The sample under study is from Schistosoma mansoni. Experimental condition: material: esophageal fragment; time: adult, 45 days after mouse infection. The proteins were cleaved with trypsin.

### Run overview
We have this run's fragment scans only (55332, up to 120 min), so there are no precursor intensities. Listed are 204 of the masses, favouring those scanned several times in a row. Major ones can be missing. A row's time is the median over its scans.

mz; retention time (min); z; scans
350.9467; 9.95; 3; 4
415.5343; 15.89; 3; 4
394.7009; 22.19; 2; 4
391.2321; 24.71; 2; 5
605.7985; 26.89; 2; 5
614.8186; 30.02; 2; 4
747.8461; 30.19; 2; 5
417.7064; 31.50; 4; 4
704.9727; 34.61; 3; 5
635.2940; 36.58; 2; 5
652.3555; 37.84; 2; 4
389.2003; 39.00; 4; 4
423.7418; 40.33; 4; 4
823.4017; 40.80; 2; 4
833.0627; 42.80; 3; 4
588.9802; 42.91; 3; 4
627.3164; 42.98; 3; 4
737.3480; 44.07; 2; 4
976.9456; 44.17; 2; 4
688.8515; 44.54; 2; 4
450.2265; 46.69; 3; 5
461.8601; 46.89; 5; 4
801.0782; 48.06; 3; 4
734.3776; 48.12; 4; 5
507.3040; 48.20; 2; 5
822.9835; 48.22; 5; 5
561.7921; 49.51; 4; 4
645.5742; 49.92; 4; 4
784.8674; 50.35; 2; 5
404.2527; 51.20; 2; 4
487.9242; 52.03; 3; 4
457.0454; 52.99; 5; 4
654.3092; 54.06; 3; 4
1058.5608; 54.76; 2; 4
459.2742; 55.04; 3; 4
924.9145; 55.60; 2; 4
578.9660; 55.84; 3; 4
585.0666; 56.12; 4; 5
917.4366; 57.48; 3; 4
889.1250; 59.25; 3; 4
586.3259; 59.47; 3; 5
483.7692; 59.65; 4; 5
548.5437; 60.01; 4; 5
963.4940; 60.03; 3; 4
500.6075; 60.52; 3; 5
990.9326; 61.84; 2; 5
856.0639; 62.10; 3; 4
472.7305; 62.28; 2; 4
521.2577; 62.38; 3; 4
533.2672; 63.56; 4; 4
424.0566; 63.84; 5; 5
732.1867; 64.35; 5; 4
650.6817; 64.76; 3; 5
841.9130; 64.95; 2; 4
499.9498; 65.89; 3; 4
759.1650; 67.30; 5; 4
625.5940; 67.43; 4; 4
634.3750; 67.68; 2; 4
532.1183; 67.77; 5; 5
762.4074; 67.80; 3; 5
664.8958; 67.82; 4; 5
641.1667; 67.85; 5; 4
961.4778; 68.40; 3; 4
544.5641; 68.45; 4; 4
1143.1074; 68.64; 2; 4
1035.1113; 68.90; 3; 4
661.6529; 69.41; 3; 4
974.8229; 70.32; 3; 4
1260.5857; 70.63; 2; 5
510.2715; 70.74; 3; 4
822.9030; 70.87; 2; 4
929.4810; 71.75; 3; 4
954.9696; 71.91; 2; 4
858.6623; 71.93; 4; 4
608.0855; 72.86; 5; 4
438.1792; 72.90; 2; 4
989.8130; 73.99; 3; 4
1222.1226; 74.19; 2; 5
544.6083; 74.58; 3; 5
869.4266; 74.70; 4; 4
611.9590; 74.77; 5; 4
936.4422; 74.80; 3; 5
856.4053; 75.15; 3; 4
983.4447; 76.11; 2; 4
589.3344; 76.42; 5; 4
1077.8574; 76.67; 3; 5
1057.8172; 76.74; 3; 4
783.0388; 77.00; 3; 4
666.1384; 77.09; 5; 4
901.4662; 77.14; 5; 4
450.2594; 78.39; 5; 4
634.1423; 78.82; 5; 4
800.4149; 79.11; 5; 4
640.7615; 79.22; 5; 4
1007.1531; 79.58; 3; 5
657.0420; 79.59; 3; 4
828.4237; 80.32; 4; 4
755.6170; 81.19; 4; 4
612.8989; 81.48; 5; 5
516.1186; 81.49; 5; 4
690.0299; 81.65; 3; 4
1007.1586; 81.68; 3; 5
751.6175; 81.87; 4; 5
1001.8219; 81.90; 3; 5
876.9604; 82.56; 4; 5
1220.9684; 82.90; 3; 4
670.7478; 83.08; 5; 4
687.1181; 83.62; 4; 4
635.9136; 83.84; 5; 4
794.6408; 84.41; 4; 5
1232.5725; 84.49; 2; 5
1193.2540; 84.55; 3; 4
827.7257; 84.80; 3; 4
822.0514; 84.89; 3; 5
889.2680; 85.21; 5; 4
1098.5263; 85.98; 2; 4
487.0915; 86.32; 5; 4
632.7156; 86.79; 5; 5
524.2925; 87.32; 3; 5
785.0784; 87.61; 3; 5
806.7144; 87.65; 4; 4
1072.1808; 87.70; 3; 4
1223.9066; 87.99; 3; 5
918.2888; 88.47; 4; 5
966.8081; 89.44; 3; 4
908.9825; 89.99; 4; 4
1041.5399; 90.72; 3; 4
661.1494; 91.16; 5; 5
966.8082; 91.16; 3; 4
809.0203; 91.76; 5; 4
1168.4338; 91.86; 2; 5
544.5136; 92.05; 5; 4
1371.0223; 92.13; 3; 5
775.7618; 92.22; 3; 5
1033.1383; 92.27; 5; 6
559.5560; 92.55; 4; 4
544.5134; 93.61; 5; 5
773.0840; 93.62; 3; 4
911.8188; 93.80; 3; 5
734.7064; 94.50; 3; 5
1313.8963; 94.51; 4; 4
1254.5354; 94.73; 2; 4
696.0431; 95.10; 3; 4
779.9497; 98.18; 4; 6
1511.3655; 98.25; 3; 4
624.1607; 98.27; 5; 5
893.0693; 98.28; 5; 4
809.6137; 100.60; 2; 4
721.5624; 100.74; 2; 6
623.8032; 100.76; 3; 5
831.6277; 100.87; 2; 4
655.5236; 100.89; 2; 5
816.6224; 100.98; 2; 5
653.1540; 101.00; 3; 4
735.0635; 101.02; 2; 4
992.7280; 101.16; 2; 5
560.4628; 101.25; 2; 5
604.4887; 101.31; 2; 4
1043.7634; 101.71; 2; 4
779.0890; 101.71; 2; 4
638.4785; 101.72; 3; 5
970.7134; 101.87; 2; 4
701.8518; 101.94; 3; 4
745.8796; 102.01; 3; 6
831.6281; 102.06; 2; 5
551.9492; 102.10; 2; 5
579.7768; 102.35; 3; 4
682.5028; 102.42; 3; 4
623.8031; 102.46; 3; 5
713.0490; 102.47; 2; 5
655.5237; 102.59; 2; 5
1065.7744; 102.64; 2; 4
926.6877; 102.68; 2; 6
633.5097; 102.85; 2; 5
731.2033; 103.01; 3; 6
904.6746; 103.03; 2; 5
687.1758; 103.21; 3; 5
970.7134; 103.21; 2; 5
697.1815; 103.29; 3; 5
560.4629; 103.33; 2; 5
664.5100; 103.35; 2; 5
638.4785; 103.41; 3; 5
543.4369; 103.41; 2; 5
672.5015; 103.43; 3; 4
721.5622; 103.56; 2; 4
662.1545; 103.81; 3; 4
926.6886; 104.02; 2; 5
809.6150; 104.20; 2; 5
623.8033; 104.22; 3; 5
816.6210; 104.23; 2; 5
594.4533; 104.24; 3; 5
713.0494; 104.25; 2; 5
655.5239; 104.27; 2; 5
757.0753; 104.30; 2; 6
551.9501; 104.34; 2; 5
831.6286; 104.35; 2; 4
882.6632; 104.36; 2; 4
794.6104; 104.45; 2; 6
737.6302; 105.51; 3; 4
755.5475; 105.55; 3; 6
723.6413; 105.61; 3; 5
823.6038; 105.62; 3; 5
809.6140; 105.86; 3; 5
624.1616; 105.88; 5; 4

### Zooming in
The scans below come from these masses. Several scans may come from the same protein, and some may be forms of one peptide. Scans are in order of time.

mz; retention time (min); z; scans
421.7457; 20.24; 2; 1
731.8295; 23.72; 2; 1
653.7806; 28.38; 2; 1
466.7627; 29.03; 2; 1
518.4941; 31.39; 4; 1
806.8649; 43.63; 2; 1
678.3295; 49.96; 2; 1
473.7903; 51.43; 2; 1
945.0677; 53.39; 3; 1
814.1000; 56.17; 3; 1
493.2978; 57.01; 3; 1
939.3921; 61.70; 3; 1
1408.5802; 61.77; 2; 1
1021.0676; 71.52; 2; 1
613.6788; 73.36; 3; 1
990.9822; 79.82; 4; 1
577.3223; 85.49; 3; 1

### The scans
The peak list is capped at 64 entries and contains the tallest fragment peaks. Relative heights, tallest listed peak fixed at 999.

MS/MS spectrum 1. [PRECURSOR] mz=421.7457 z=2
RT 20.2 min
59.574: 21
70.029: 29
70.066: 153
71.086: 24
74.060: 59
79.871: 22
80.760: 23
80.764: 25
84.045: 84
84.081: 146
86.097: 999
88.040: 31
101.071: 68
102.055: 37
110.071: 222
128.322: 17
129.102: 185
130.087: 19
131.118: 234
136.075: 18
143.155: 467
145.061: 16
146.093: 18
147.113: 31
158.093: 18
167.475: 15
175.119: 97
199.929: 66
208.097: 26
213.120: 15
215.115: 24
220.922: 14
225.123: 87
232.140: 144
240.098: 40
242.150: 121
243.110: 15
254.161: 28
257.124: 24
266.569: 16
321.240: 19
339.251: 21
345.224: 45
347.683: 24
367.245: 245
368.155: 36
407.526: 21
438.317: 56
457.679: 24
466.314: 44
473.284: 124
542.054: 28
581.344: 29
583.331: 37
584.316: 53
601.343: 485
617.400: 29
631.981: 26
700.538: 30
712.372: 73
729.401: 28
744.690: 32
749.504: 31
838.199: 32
Candidates:
1. LQQQIGR | 99%
Source protein: Lon protease homolog, mitochondrial (A0A3Q0KL23)
Marked peaks: 84.045 -> immonium Q-NH3; 86.097 -> immonium L/I; 101.071 -> immonium Q; 158.093 -> y1-NH3; 175.119 -> y1; 215.115 -> y2-NH3; 225.123 -> b2-NH3; 232.140 -> y2; 242.150 -> b2; 257.124 -> int. QQ; 345.224 -> y3; 473.284 -> y4; 584.316 -> y5-NH3; 601.343 -> y5; 712.372 -> y6-NH3; 729.401 -> y6

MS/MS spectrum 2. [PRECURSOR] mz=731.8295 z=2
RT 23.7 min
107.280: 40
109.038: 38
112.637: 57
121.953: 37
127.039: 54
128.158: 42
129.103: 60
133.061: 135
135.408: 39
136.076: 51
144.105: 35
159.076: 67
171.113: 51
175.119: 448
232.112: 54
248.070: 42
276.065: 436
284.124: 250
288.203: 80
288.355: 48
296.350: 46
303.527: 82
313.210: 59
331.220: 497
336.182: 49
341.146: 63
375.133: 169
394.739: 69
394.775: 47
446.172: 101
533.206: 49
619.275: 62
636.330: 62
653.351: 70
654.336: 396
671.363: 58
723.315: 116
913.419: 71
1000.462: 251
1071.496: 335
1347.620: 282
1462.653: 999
Candidates:
1. DC(cam)VASC(cam)VPQDRR | 99%
Source protein: DIF_5 (B8Y6H3)
Marked peaks: 159.076 -> int. AS; 171.113 -> int. VA; 175.119 -> y1; 248.070 -> a2; 276.065 -> b2; 313.210 -> y2-H2O; 331.220 -> y2; 341.146 -> int. PQD; 375.133 -> b3; 446.172 -> b4; 533.206 -> b5; 653.351 -> y5-H2O; 654.336 -> y5-NH3; 671.363 -> y5; 723.315 -> p-NH3^2; 913.419 -> y7-NH3; 1000.462 -> y8-NH3; 1071.496 -> y9-NH3; 1347.620 -> y11; 1462.653 -> p

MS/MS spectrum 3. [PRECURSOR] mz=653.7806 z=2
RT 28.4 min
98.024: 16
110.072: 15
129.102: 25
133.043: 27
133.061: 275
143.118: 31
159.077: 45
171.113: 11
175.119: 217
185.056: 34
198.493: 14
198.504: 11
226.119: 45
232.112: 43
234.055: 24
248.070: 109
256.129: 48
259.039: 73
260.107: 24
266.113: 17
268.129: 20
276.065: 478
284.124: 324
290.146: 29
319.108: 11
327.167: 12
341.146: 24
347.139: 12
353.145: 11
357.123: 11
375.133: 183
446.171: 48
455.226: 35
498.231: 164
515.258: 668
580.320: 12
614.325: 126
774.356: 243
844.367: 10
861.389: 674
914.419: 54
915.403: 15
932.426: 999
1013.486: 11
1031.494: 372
Relative to scan 2, the neutral mass is about 156.10 Da lighter. Shared peaks include that scan's b2, b3, b4 and y1. Moved by the same mass: scan 2's y5 to 515.258 (y4 here).
Candidates:
1. DC(cam)VASC(cam)VPQDR | 99%
Source protein: DIF_5 (B8Y6H3)
Marked peaks: 133.043 -> immonium C(cam); 143.118 -> int. VA-CO; 159.077 -> int. AS; 171.113 -> int. VA; 175.119 -> y1; 226.119 -> int. PQ; 232.112 -> int. C(cam)V-CO; 248.070 -> a2; 260.107 -> int. C(cam)V; 276.065 -> b2; 290.146 -> y2; 319.108 -> int. ASC(cam); 341.146 -> int. PQD; 347.139 -> a3; 357.123 -> b3-H2O; 375.133 -> b3; 446.171 -> b4; 498.231 -> y4-NH3; 515.258 -> y4; 614.325 -> y5; 774.356 -> y6; 844.367 -> y7-NH3; 861.389 -> y7; 914.419 -> y8-H2O; 915.403 -> y8-NH3; 932.426 -> y8; 1013.486 -> y9-H2O; 1031.494 -> y9

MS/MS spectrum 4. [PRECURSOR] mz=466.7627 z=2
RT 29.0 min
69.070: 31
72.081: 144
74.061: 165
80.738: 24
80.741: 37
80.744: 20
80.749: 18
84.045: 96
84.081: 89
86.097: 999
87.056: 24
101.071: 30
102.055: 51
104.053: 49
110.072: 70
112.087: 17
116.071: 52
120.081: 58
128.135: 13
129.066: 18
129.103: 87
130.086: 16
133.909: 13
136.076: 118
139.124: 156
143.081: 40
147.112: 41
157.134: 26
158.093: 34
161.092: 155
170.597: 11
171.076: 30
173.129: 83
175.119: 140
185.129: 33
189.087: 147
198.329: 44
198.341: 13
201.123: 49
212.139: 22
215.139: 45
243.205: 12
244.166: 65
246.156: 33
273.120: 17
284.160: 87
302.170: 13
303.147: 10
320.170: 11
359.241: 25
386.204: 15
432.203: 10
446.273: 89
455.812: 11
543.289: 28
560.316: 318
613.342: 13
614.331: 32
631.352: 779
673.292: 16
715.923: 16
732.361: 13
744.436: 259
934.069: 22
Candidates:
1. TSIANSIAR | 99%
Source protein: Lon protease homolog, mitochondrial (A0A3Q0KL23)
Marked peaks: 74.061 -> a1; 86.097 -> immonium L/I; 87.056 -> immonium N; 112.087 -> immonium R-NH3; 157.134 -> int. IA-CO; 158.093 -> y1-NH3; 161.092 -> a2; 171.076 -> b2-H2O; 173.129 -> int. SI-CO; 175.119 -> y1; 185.129 -> int. IA; 189.087 -> b2; 201.123 -> int. SI; 246.156 -> y2; 273.120 -> int. ANS; 284.160 -> b3-H2O; 302.170 -> b3; 359.241 -> y3; 386.204 -> int. SIAN; 446.273 -> y4; 543.289 -> y5-NH3; 560.316 -> y5; 613.342 -> y6-H2O; 614.331 -> y6-NH3; 631.352 -> y6; 744.436 -> y7

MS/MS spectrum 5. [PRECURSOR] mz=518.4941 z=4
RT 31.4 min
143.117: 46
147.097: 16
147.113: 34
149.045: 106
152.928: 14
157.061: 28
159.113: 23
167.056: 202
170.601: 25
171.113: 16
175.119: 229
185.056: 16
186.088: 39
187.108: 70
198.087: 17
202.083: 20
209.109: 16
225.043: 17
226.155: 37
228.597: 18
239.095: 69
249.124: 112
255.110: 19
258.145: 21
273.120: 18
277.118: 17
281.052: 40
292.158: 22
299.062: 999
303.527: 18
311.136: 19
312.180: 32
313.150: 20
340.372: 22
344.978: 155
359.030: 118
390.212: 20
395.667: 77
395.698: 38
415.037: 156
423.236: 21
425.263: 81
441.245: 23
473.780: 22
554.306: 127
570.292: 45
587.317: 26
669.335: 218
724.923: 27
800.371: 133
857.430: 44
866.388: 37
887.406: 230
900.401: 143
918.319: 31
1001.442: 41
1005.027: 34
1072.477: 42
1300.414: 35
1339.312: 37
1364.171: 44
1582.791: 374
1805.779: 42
Candidates:
1. KPNTEQSDVANSMDELHR | 99%
Source protein: Lon protease homolog, mitochondrial (A0A3Q0KL23)
Marked peaks: 170.601 -> b3^2; 175.119 -> y1; 226.155 -> b2; 255.110 -> int. ANS-H2O; 273.120 -> int. ANS; 312.180 -> y2; 313.150 -> int. PNT; 423.236 -> b4-H2O; 425.263 -> y3; 441.245 -> b4; 554.306 -> y4; 570.292 -> b5; 669.335 -> y5; 800.371 -> y6; 866.388 -> y15^2; 887.406 -> y7; 900.401 -> b8; 1001.442 -> y8; 1072.477 -> y9

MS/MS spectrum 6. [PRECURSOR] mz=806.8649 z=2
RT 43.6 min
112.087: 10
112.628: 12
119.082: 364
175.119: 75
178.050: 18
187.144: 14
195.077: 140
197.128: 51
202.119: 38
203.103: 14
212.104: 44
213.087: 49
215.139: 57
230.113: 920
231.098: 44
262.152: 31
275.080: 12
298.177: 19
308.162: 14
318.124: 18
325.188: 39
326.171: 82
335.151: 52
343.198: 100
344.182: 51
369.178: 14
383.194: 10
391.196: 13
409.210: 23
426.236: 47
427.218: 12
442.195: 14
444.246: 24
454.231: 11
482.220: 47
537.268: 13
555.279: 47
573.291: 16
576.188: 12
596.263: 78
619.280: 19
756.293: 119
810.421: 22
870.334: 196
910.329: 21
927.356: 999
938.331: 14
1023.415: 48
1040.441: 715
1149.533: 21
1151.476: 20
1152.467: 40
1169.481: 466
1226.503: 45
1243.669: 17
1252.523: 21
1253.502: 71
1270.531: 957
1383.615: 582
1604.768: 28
Candidates:
1. TQITELGNC(cam)NFC(cam)R | 99%
Source protein: DIF_5 (B8Y6H3)
Marked peaks: 112.087 -> immonium R-NH3; 175.119 -> y1; 187.144 -> int. IT-CO; 197.128 -> int. IT-H2O; 202.119 -> a2; 203.103 -> int. TE-CO; 212.104 -> b2-H2O; 213.087 -> b2-NH3; 215.139 -> int. IT; 230.113 -> b2; 231.098 -> int. TE; 275.080 -> int. NC(cam); 318.124 -> y2-NH3; 325.188 -> b3-H2O; 326.171 -> b3-NH3; 335.151 -> y2; 343.198 -> b3; 344.182 -> int. ITE; 426.236 -> b4-H2O; 427.218 -> b4-NH3; 444.246 -> b4; 482.220 -> y3; 555.279 -> b5-H2O; 573.291 -> b5; 596.263 -> y4; 756.293 -> y5; 870.334 -> y6; 910.329 -> y7-NH3; 927.356 -> y7; 1023.415 -> y8-NH3; 1040.441 -> y8; 1151.476 -> y9-H2O; 1152.467 -> y9-NH3; 1169.481 -> y9; 1252.523 -> y10-H2O; 1253.502 -> y10-NH3; 1270.531 -> y10; 1383.615 -> y11

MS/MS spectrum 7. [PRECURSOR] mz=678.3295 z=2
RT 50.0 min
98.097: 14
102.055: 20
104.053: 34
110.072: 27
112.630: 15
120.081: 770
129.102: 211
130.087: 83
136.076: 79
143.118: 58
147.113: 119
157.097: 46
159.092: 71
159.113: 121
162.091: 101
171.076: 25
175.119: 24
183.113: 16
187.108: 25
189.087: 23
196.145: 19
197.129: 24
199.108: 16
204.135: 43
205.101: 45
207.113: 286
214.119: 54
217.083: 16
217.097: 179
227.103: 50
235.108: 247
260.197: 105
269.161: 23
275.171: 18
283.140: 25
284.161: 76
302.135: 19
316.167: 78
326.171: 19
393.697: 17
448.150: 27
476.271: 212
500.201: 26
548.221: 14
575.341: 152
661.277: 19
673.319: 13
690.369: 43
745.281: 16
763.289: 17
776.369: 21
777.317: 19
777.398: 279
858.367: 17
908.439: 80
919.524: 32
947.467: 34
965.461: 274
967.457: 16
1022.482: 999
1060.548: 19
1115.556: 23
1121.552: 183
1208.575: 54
Candidates:
1. FSVGGMSDVSEIK | 99%
Source protein: Lon protease homolog, mitochondrial (A0A3Q0KL23)
Marked peaks: 102.055 -> immonium E; 104.053 -> immonium M; 120.081 -> immonium F; 129.102 -> y1-H2O; 130.087 -> y1-NH3; 147.113 -> y1; 157.097 -> int. VG; 159.113 -> int. SV-CO; 187.108 -> int. SV; 189.087 -> int. SE-CO; 207.113 -> a2; 214.119 -> int. VGG; 217.083 -> int. SE; 217.097 -> b2-H2O; 235.108 -> b2; 260.197 -> y2; 302.135 -> int. SDV; 316.167 -> b3-H2O; 476.271 -> y4; 575.341 -> y5; 690.369 -> y6; 777.398 -> y7; 908.439 -> y8; 965.461 -> y9; 1022.482 -> y10; 1121.552 -> y11; 1208.575 -> y12

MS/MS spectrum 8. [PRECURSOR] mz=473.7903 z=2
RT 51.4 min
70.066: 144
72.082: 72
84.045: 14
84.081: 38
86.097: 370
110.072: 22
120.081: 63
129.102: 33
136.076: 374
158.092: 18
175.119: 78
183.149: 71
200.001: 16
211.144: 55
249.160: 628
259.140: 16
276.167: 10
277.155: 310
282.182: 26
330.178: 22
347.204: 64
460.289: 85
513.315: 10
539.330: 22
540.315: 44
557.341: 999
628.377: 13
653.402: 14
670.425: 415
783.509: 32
Candidates:
1. YLLPLATR | 99%
Source protein: Lon protease homolog, mitochondrial (A0A3Q0KL23)
Marked peaks: 70.066 -> immonium P; 86.097 -> immonium L/I; 136.076 -> immonium Y; 158.092 -> y1-NH3; 175.119 -> y1; 183.149 -> int. LP-CO; 211.144 -> int. LP; 249.160 -> a2; 276.167 -> y2; 277.155 -> b2; 282.182 -> int. PLA; 330.178 -> y3-NH3; 347.204 -> y3; 460.289 -> y4; 539.330 -> y5-H2O; 540.315 -> y5-NH3; 557.341 -> y5; 653.402 -> b6-H2O; 670.425 -> y6; 783.509 -> y7

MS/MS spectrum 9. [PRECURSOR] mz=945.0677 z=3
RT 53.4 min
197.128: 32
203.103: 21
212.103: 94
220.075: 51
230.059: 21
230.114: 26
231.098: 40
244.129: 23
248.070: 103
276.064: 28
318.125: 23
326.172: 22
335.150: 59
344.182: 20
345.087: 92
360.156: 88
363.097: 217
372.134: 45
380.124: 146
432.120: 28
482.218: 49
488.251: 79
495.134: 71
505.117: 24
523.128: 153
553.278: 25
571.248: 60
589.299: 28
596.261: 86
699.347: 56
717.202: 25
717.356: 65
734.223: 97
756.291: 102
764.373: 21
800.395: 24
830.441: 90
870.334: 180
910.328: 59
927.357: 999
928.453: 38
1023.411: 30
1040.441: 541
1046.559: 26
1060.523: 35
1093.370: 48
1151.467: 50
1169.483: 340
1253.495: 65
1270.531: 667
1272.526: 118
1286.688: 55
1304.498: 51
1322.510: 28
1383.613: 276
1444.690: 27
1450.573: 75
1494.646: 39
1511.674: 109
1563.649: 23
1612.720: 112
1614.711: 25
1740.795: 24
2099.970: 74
Against scan 6, this peptide measures about 1220.47 Da heavier. Recurring here: that scan's y4, y5, y6, y7, y8, y9, y10 and y11. Shifted by that mass: scan 6's b2 to 1450.573 (b12 here), b3 to 1563.649 (b13 here).
Candidates:
1. C(cam)SDC(cam)PNPFDKTQITELGNC(cam)NFC(cam)R | 99%
Source protein: DIF_5 (B8Y6H3)
Marked peaks: 203.103 -> int. TE-CO; 212.103 -> int. PN; 220.075 -> a2; 230.059 -> b2-H2O; 230.114 -> int. TQ; 231.098 -> int. TE; 244.129 -> int. DK; 248.070 -> b2; 276.064 -> int. DC(cam); 318.125 -> y2-NH3; 326.172 -> int. ITE-H2O; 335.150 -> y2; 344.182 -> int. ITE; 345.087 -> b3-H2O; 360.156 -> int. PFD; 363.097 -> b3; 372.134 -> int. C(cam)PN; 482.218 -> y3; 488.251 -> int. PFDK; 495.134 -> a4; 505.117 -> b4-H2O; 523.128 -> b4; 571.248 -> int. PNPFD; 589.299 -> int. PFDKT; 596.261 -> y4; 699.347 -> int. PNPFDK; 717.202 -> b6-NH3; 717.356 -> int. PFDKTQ; 734.223 -> b6; 756.291 -> y5; 870.334 -> y6; 910.328 -> y7-NH3; 927.357 -> y7; 1023.411 -> y8-NH3; 1040.441 -> y8; 1093.370 -> b9; 1151.467 -> y9-H2O; 1169.483 -> y9; 1253.495 -> y10-NH3; 1270.531 -> y10; 1304.498 -> b11-H2O; 1322.510 -> b11; 1383.613 -> y11; 1450.573 -> b12; 1494.646 -> y12-NH3; 1511.674 -> y12; 1563.649 -> b13; 1612.720 -> y13; 2099.970 -> y17

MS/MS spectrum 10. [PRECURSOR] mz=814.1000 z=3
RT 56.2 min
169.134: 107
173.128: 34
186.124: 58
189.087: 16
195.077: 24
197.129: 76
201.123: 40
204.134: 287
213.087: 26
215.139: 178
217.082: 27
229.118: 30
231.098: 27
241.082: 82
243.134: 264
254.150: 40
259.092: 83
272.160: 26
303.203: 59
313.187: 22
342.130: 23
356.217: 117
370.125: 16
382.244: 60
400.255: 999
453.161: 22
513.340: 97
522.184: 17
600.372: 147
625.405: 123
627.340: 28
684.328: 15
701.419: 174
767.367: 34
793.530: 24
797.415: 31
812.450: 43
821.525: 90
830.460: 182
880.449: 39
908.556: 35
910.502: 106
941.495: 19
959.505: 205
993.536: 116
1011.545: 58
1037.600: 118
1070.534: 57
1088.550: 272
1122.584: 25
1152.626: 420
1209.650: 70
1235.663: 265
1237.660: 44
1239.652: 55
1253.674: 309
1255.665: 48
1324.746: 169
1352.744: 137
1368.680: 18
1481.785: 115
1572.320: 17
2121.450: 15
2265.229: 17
Candidates:
1. IELIRPVSEDTVEEETSLPVGK | 99%
Source protein: Lon protease homolog, mitochondrial (A0A3Q0KL23)
Marked peaks: 169.134 -> int. PV-CO; 173.128 -> int. TV-CO; 186.124 -> y2-H2O; 189.087 -> int. TS; 197.129 -> int. PV; 201.123 -> int. TV; 204.134 -> y2; 213.087 -> int. ET-H2O; 215.139 -> a2; 217.082 -> int. SE; 229.118 -> int. VE; 231.098 -> int. ET; 241.082 -> int. EE-H2O; 243.134 -> b2; 254.150 -> int. PVG; 259.092 -> int. EE; 303.203 -> y3; 356.217 -> b3; 382.244 -> y4-H2O; 400.255 -> y4; 513.340 -> y5; 600.372 -> y6; 625.405 -> b5; 627.340 -> b11^2; 701.419 -> y7; 793.530 -> a7; 812.450 -> y8-H2O; 821.525 -> b7; 830.460 -> y8; 908.556 -> b8; 941.495 -> y9-H2O; 959.505 -> y9; 1037.600 -> b9; 1070.534 -> y10-H2O; 1088.550 -> y10; 1152.626 -> b10; 1235.663 -> b11-H2O; 1253.674 -> b11; 1324.746 -> a12; 1352.744 -> b12; 1481.785 -> b13

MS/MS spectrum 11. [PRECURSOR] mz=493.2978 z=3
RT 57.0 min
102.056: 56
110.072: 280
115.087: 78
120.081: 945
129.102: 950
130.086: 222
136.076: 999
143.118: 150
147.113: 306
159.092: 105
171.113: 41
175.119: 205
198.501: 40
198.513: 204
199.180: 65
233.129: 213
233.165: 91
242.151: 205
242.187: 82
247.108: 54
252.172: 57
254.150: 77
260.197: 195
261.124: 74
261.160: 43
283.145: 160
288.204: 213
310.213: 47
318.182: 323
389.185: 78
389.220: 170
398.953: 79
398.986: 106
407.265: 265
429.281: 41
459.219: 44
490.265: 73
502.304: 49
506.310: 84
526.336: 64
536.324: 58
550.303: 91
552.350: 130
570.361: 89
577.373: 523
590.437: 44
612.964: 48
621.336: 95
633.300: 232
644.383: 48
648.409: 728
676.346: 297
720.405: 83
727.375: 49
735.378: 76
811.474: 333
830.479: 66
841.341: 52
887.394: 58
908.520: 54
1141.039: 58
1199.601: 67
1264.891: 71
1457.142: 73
Candidates:
1. IKLNTPYAGIFLK | 99%
Source protein: Lon protease homolog, mitochondrial (A0A3Q0KL23)
Marked peaks: 120.081 -> immonium F; 129.102 -> y1-H2O; 130.086 -> y1-NH3; 136.076 -> immonium Y; 143.118 -> int. GI-CO; 147.113 -> y1; 171.113 -> int. GI; 233.129 -> int. PY-CO; 233.165 -> int. IF-CO; 242.151 -> int. AGI; 242.187 -> b2; 260.197 -> y2; 261.124 -> int. PY; 261.160 -> int. IF; 318.182 -> int. GIF; 389.185 -> int. PYAG; 389.220 -> int. AGIF; 407.265 -> y3; 552.350 -> b5-H2O; 570.361 -> b5; 577.373 -> y5; 648.409 -> y6; 811.474 -> y7; 830.479 -> b7; 908.520 -> y8

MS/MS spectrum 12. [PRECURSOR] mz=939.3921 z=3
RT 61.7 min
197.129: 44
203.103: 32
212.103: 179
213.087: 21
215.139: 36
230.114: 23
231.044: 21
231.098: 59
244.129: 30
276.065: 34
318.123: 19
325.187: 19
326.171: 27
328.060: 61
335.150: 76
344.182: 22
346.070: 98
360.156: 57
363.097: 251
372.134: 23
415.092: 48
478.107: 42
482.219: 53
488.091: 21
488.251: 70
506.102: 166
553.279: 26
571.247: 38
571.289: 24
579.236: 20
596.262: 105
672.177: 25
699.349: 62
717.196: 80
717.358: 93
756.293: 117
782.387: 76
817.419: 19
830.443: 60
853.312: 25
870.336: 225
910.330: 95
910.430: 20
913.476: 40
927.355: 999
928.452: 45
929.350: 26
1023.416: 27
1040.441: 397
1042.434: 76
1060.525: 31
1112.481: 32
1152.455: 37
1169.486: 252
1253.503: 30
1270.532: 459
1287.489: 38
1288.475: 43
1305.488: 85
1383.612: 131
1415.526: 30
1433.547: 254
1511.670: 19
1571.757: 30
Relative to scan 9, the neutral mass is about 17.03 Da lighter. Recurring here: scan 9's y5, y6, y7, y8, y9, y10, y11 and y12. Moved by the same mass: scan 9's b2 to 231.044, b3 to 346.070, b4 to 506.102, b6 to 717.196, b11 to 1305.488.
Candidates:
1. C(pyrocam)SDC(cam)PNPFDKTQITELGNC(cam)NFC(cam)R | 75%
2. something else | 25%
Source protein: DIF_5 (B8Y6H3), if the peptide is right
Marked peaks: 197.129 -> int. IT-H2O; 203.103 -> int. TE-CO; 212.103 -> int. PN; 213.087 -> int. TE-H2O; 215.139 -> int. IT; 230.114 -> int. TQ; 231.044 -> b2; 231.098 -> int. TE; 244.129 -> int. DK; 276.065 -> int. DC(cam); 318.123 -> y2-NH3; 326.171 -> int. ITE-H2O; 328.060 -> b3-H2O; 335.150 -> y2; 344.182 -> int. ITE; 346.070 -> b3; 360.156 -> int. PFD; 363.097 -> int. SDC(cam); 372.134 -> int. C(cam)PN; 478.107 -> a4; 482.219 -> y3; 488.091 -> b4-H2O; 488.251 -> int. PFDK; 506.102 -> b4; 579.236 -> y4-NH3; 596.262 -> y4; 699.349 -> int. PNPFDK; 717.196 -> b6; 717.358 -> int. PFDKTQ; 756.293 -> y5; 853.312 -> y6-NH3; 870.336 -> y6; 910.330 -> y7-NH3; 927.355 -> y7; 1023.416 -> y8-NH3; 1040.441 -> y8; 1152.455 -> y9-NH3; 1169.486 -> y9; 1253.503 -> y10-NH3; 1270.532 -> y10; 1287.489 -> b11-H2O; 1305.488 -> b11; 1383.612 -> y11; 1415.526 -> b12-H2O; 1433.547 -> b12; 1511.670 -> y12

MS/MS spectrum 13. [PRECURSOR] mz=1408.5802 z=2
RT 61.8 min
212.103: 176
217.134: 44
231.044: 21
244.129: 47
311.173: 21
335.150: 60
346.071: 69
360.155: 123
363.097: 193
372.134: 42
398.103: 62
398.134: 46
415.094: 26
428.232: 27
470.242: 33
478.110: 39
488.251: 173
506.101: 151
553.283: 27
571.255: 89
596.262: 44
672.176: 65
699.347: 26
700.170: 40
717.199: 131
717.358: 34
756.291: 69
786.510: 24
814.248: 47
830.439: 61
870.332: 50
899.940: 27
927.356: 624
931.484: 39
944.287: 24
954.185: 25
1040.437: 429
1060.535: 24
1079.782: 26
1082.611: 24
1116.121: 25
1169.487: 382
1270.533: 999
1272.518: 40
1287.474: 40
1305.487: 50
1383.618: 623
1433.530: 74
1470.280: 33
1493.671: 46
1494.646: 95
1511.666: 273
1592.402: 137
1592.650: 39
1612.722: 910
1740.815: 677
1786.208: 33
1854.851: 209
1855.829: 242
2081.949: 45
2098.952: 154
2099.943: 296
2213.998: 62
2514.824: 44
Against scan 9, this peptide measures about 17.04 Da lighter. The peaks in common include that scan's y7, y8, y9, y10, y11, y12, y13 and y17. Shifted by that mass: that scan's b3 to 346.071, b4 to 506.101, b6 to 717.199, b11 to 1305.487, b12 to 1433.530.
Candidates:
1. C(pyrocam)SDC(cam)PNPFDKTQITELGNC(cam)NFC(cam)R | 75%
2. something else | 25%
Source protein: DIF_5 (B8Y6H3), if the peptide is right
Marked peaks: 212.103 -> int. PN; 231.044 -> b2; 244.129 -> int. DK; 335.150 -> y2; 346.071 -> b3; 360.155 -> int. PFD; 363.097 -> int. SDC(cam); 372.134 -> int. C(cam)PN; 488.251 -> int. PFDK; 506.101 -> b4; 571.255 -> int. PNPFD; 596.262 -> y4; 699.347 -> int. PNPFDK; 700.170 -> b6-NH3; 717.199 -> b6; 717.358 -> int. PFDKTQ; 756.291 -> y5; 814.248 -> b7; 870.332 -> y6; 927.356 -> y7; 944.287 -> b8-NH3; 1040.437 -> y8; 1169.487 -> y9; 1270.533 -> y10; 1287.474 -> b11-H2O; 1305.487 -> b11; 1383.618 -> y11; 1433.530 -> b12; 1493.671 -> y12-H2O; 1494.646 -> y12-NH3; 1511.666 -> y12; 1612.722 -> y13; 1740.815 -> y14; 1855.829 -> y15; 2081.949 -> y17-H2O; 2099.943 -> y17; 2213.998 -> y18

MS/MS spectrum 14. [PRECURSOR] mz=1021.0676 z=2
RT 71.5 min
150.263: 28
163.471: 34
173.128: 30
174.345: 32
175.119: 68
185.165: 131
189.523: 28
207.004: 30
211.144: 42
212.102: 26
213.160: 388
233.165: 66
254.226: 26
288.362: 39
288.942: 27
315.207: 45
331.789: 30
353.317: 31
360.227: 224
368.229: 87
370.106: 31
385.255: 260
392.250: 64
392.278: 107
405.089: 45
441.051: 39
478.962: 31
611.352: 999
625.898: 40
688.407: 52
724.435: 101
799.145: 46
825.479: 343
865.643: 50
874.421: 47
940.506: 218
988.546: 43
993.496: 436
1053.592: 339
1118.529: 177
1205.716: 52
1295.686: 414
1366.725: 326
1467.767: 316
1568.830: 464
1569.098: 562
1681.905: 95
Candidates:
1. VLFITTANQLDTIPEPLR | 99%
Source protein: Lon protease homolog, mitochondrial (A0A3Q0KL23)
Marked peaks: 175.119 -> y1; 185.165 -> a2; 211.144 -> int. IP; 213.160 -> b2; 360.227 -> b3; 368.229 -> y3-NH3; 385.255 -> y3; 611.352 -> y5; 724.435 -> y6; 825.479 -> y7; 940.506 -> y8; 988.546 -> b9; 1053.592 -> y9; 1295.686 -> y11; 1366.725 -> y12; 1467.767 -> y13; 1568.830 -> y14; 1681.905 -> y15

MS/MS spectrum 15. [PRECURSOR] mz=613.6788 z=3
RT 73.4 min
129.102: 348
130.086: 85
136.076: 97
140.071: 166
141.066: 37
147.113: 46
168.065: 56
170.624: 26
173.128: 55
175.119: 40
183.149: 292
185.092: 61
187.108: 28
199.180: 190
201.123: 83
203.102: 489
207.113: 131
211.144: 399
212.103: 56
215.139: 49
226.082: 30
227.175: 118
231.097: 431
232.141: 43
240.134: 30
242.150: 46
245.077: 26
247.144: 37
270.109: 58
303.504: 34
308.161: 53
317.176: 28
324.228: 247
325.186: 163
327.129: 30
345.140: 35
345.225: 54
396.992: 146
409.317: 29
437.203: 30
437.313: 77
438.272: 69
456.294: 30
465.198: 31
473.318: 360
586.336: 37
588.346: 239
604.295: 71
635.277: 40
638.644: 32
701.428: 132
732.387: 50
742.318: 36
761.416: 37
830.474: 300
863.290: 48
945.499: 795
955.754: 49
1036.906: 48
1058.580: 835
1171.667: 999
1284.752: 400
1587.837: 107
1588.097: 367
Candidates:
1. TENPLILIDEIDKLGR | 99%
Source protein: Lon protease homolog, mitochondrial (A0A3Q0KL23)
Marked peaks: 175.119 -> y1; 183.149 -> int. PL-CO; 199.180 -> int. LI-CO; 203.102 -> a2; 211.144 -> int. PL; 212.103 -> int. NP; 227.175 -> int. LI; 231.097 -> b2; 232.141 -> y2; 245.077 -> int. DE; 324.228 -> int. PLI; 325.186 -> int. NPL; 327.129 -> b3-H2O; 345.140 -> b3; 345.225 -> y3; 437.313 -> int. PLIL; 438.272 -> int. NPLI; 456.294 -> y4-NH3; 473.318 -> y4; 586.336 -> y10^2; 588.346 -> y5; 701.428 -> y6; 830.474 -> y7; 945.499 -> y8; 1058.580 -> y9; 1171.667 -> y10; 1284.752 -> y11

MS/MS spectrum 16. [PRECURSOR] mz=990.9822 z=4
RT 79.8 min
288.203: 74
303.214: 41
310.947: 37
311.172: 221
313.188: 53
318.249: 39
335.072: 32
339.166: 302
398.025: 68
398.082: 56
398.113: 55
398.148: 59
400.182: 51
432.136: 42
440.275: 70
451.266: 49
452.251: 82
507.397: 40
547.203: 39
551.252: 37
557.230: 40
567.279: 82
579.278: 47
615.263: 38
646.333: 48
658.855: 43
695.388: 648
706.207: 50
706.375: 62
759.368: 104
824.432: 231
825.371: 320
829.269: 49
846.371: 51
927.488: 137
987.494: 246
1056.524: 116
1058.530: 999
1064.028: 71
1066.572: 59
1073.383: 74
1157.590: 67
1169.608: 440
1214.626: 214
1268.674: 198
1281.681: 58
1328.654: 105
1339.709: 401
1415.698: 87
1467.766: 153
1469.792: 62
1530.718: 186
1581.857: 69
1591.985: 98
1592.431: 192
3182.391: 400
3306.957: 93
Candidates:
1. VADNPVYLSDLGAAMC(cam)SAADTEELQAVLEEMNIHKR | 90%
Source protein: Lon protease homolog, mitochondrial (A0A3Q0KL23)
Marked peaks: 303.214 -> y2; 311.172 -> int. NPV; 313.188 -> int. LQA; 400.182 -> b4; 440.275 -> y3; 579.278 -> b6-NH3; 759.368 -> b7; 927.488 -> y7; 1056.524 -> y8; 1169.608 -> y9; 1268.674 -> y10; 1339.709 -> y11; 1467.766 -> y12

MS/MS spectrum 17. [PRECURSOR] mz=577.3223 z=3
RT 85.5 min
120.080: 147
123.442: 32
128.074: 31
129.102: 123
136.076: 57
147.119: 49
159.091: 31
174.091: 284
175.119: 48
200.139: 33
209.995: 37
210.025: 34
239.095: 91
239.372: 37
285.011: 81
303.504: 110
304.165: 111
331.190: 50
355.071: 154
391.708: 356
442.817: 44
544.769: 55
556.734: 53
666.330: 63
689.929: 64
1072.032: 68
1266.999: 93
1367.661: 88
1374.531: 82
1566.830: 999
Candidates: none found

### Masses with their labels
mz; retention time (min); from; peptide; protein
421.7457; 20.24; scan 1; LQQQIGR; Lon protease homolog, mitochondrial (A0A3Q0KL23)
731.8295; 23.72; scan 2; DC(cam)VASC(cam)VPQDRR; DIF_5 (B8Y6H3)
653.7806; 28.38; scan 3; DC(cam)VASC(cam)VPQDR; DIF_5 (B8Y6H3)
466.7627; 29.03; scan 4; TSIANSIAR; Lon protease homolog, mitochondrial (A0A3Q0KL23)
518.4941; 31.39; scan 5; KPNTEQSDVANSMDELHR; Lon protease homolog, mitochondrial (A0A3Q0KL23)
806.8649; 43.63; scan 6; TQITELGNC(cam)NFC(cam)R; DIF_5 (B8Y6H3)
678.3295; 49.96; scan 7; FSVGGMSDVSEIK; Lon protease homolog, mitochondrial (A0A3Q0KL23)
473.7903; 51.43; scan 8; YLLPLATR; Lon protease homolog, mitochondrial (A0A3Q0KL23)
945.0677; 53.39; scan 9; C(cam)SDC(cam)PNPFDKTQITELGNC(cam)NFC(cam)R; DIF_5 (B8Y6H3)
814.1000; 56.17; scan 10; IELIRPVSEDTVEEETSLPVGK; Lon protease homolog, mitochondrial (A0A3Q0KL23)
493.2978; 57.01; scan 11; IKLNTPYAGIFLK; Lon protease homolog, mitochondrial (A0A3Q0KL23)
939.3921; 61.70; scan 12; C(pyrocam)SDC(cam)PNPFDKTQITELGNC(cam)NFC(cam)R (uncertain); DIF_5 (B8Y6H3), if the peptide is right
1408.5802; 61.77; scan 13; C(pyrocam)SDC(cam)PNPFDKTQITELGNC(cam)NFC(cam)R (uncertain); DIF_5 (B8Y6H3), if the peptide is right
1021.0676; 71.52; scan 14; VLFITTANQLDTIPEPLR; Lon protease homolog, mitochondrial (A0A3Q0KL23)
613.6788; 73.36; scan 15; TENPLILIDEIDKLGR; Lon protease homolog, mitochondrial (A0A3Q0KL23)
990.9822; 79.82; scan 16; VADNPVYLSDLGAAMC(cam)SAADTEELQAVLEEMNIHKR; Lon protease homolog, mitochondrial (A0A3Q0KL23)
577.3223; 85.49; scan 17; unlabelled; -

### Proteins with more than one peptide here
- Scans 1, 4, 5, 7, 8, 10, 11, 14, 15 and 16: 10 peptides of Lon protease homolog, mitochondrial (A0A3Q0KL23). These scans cover residues 177-207, 234-255, 398-433, 450-456, 605-613, 622-634, 657-672, 708-725 and 748-755 of its 1072 residues.
- Scans 2, 3, 6 and 9: 4 peptides of DIF_5 (B8Y6H3). These scans cover residues 30-52 and 68-79 of its 124 residues. Scans 12 and 13 may belong here too.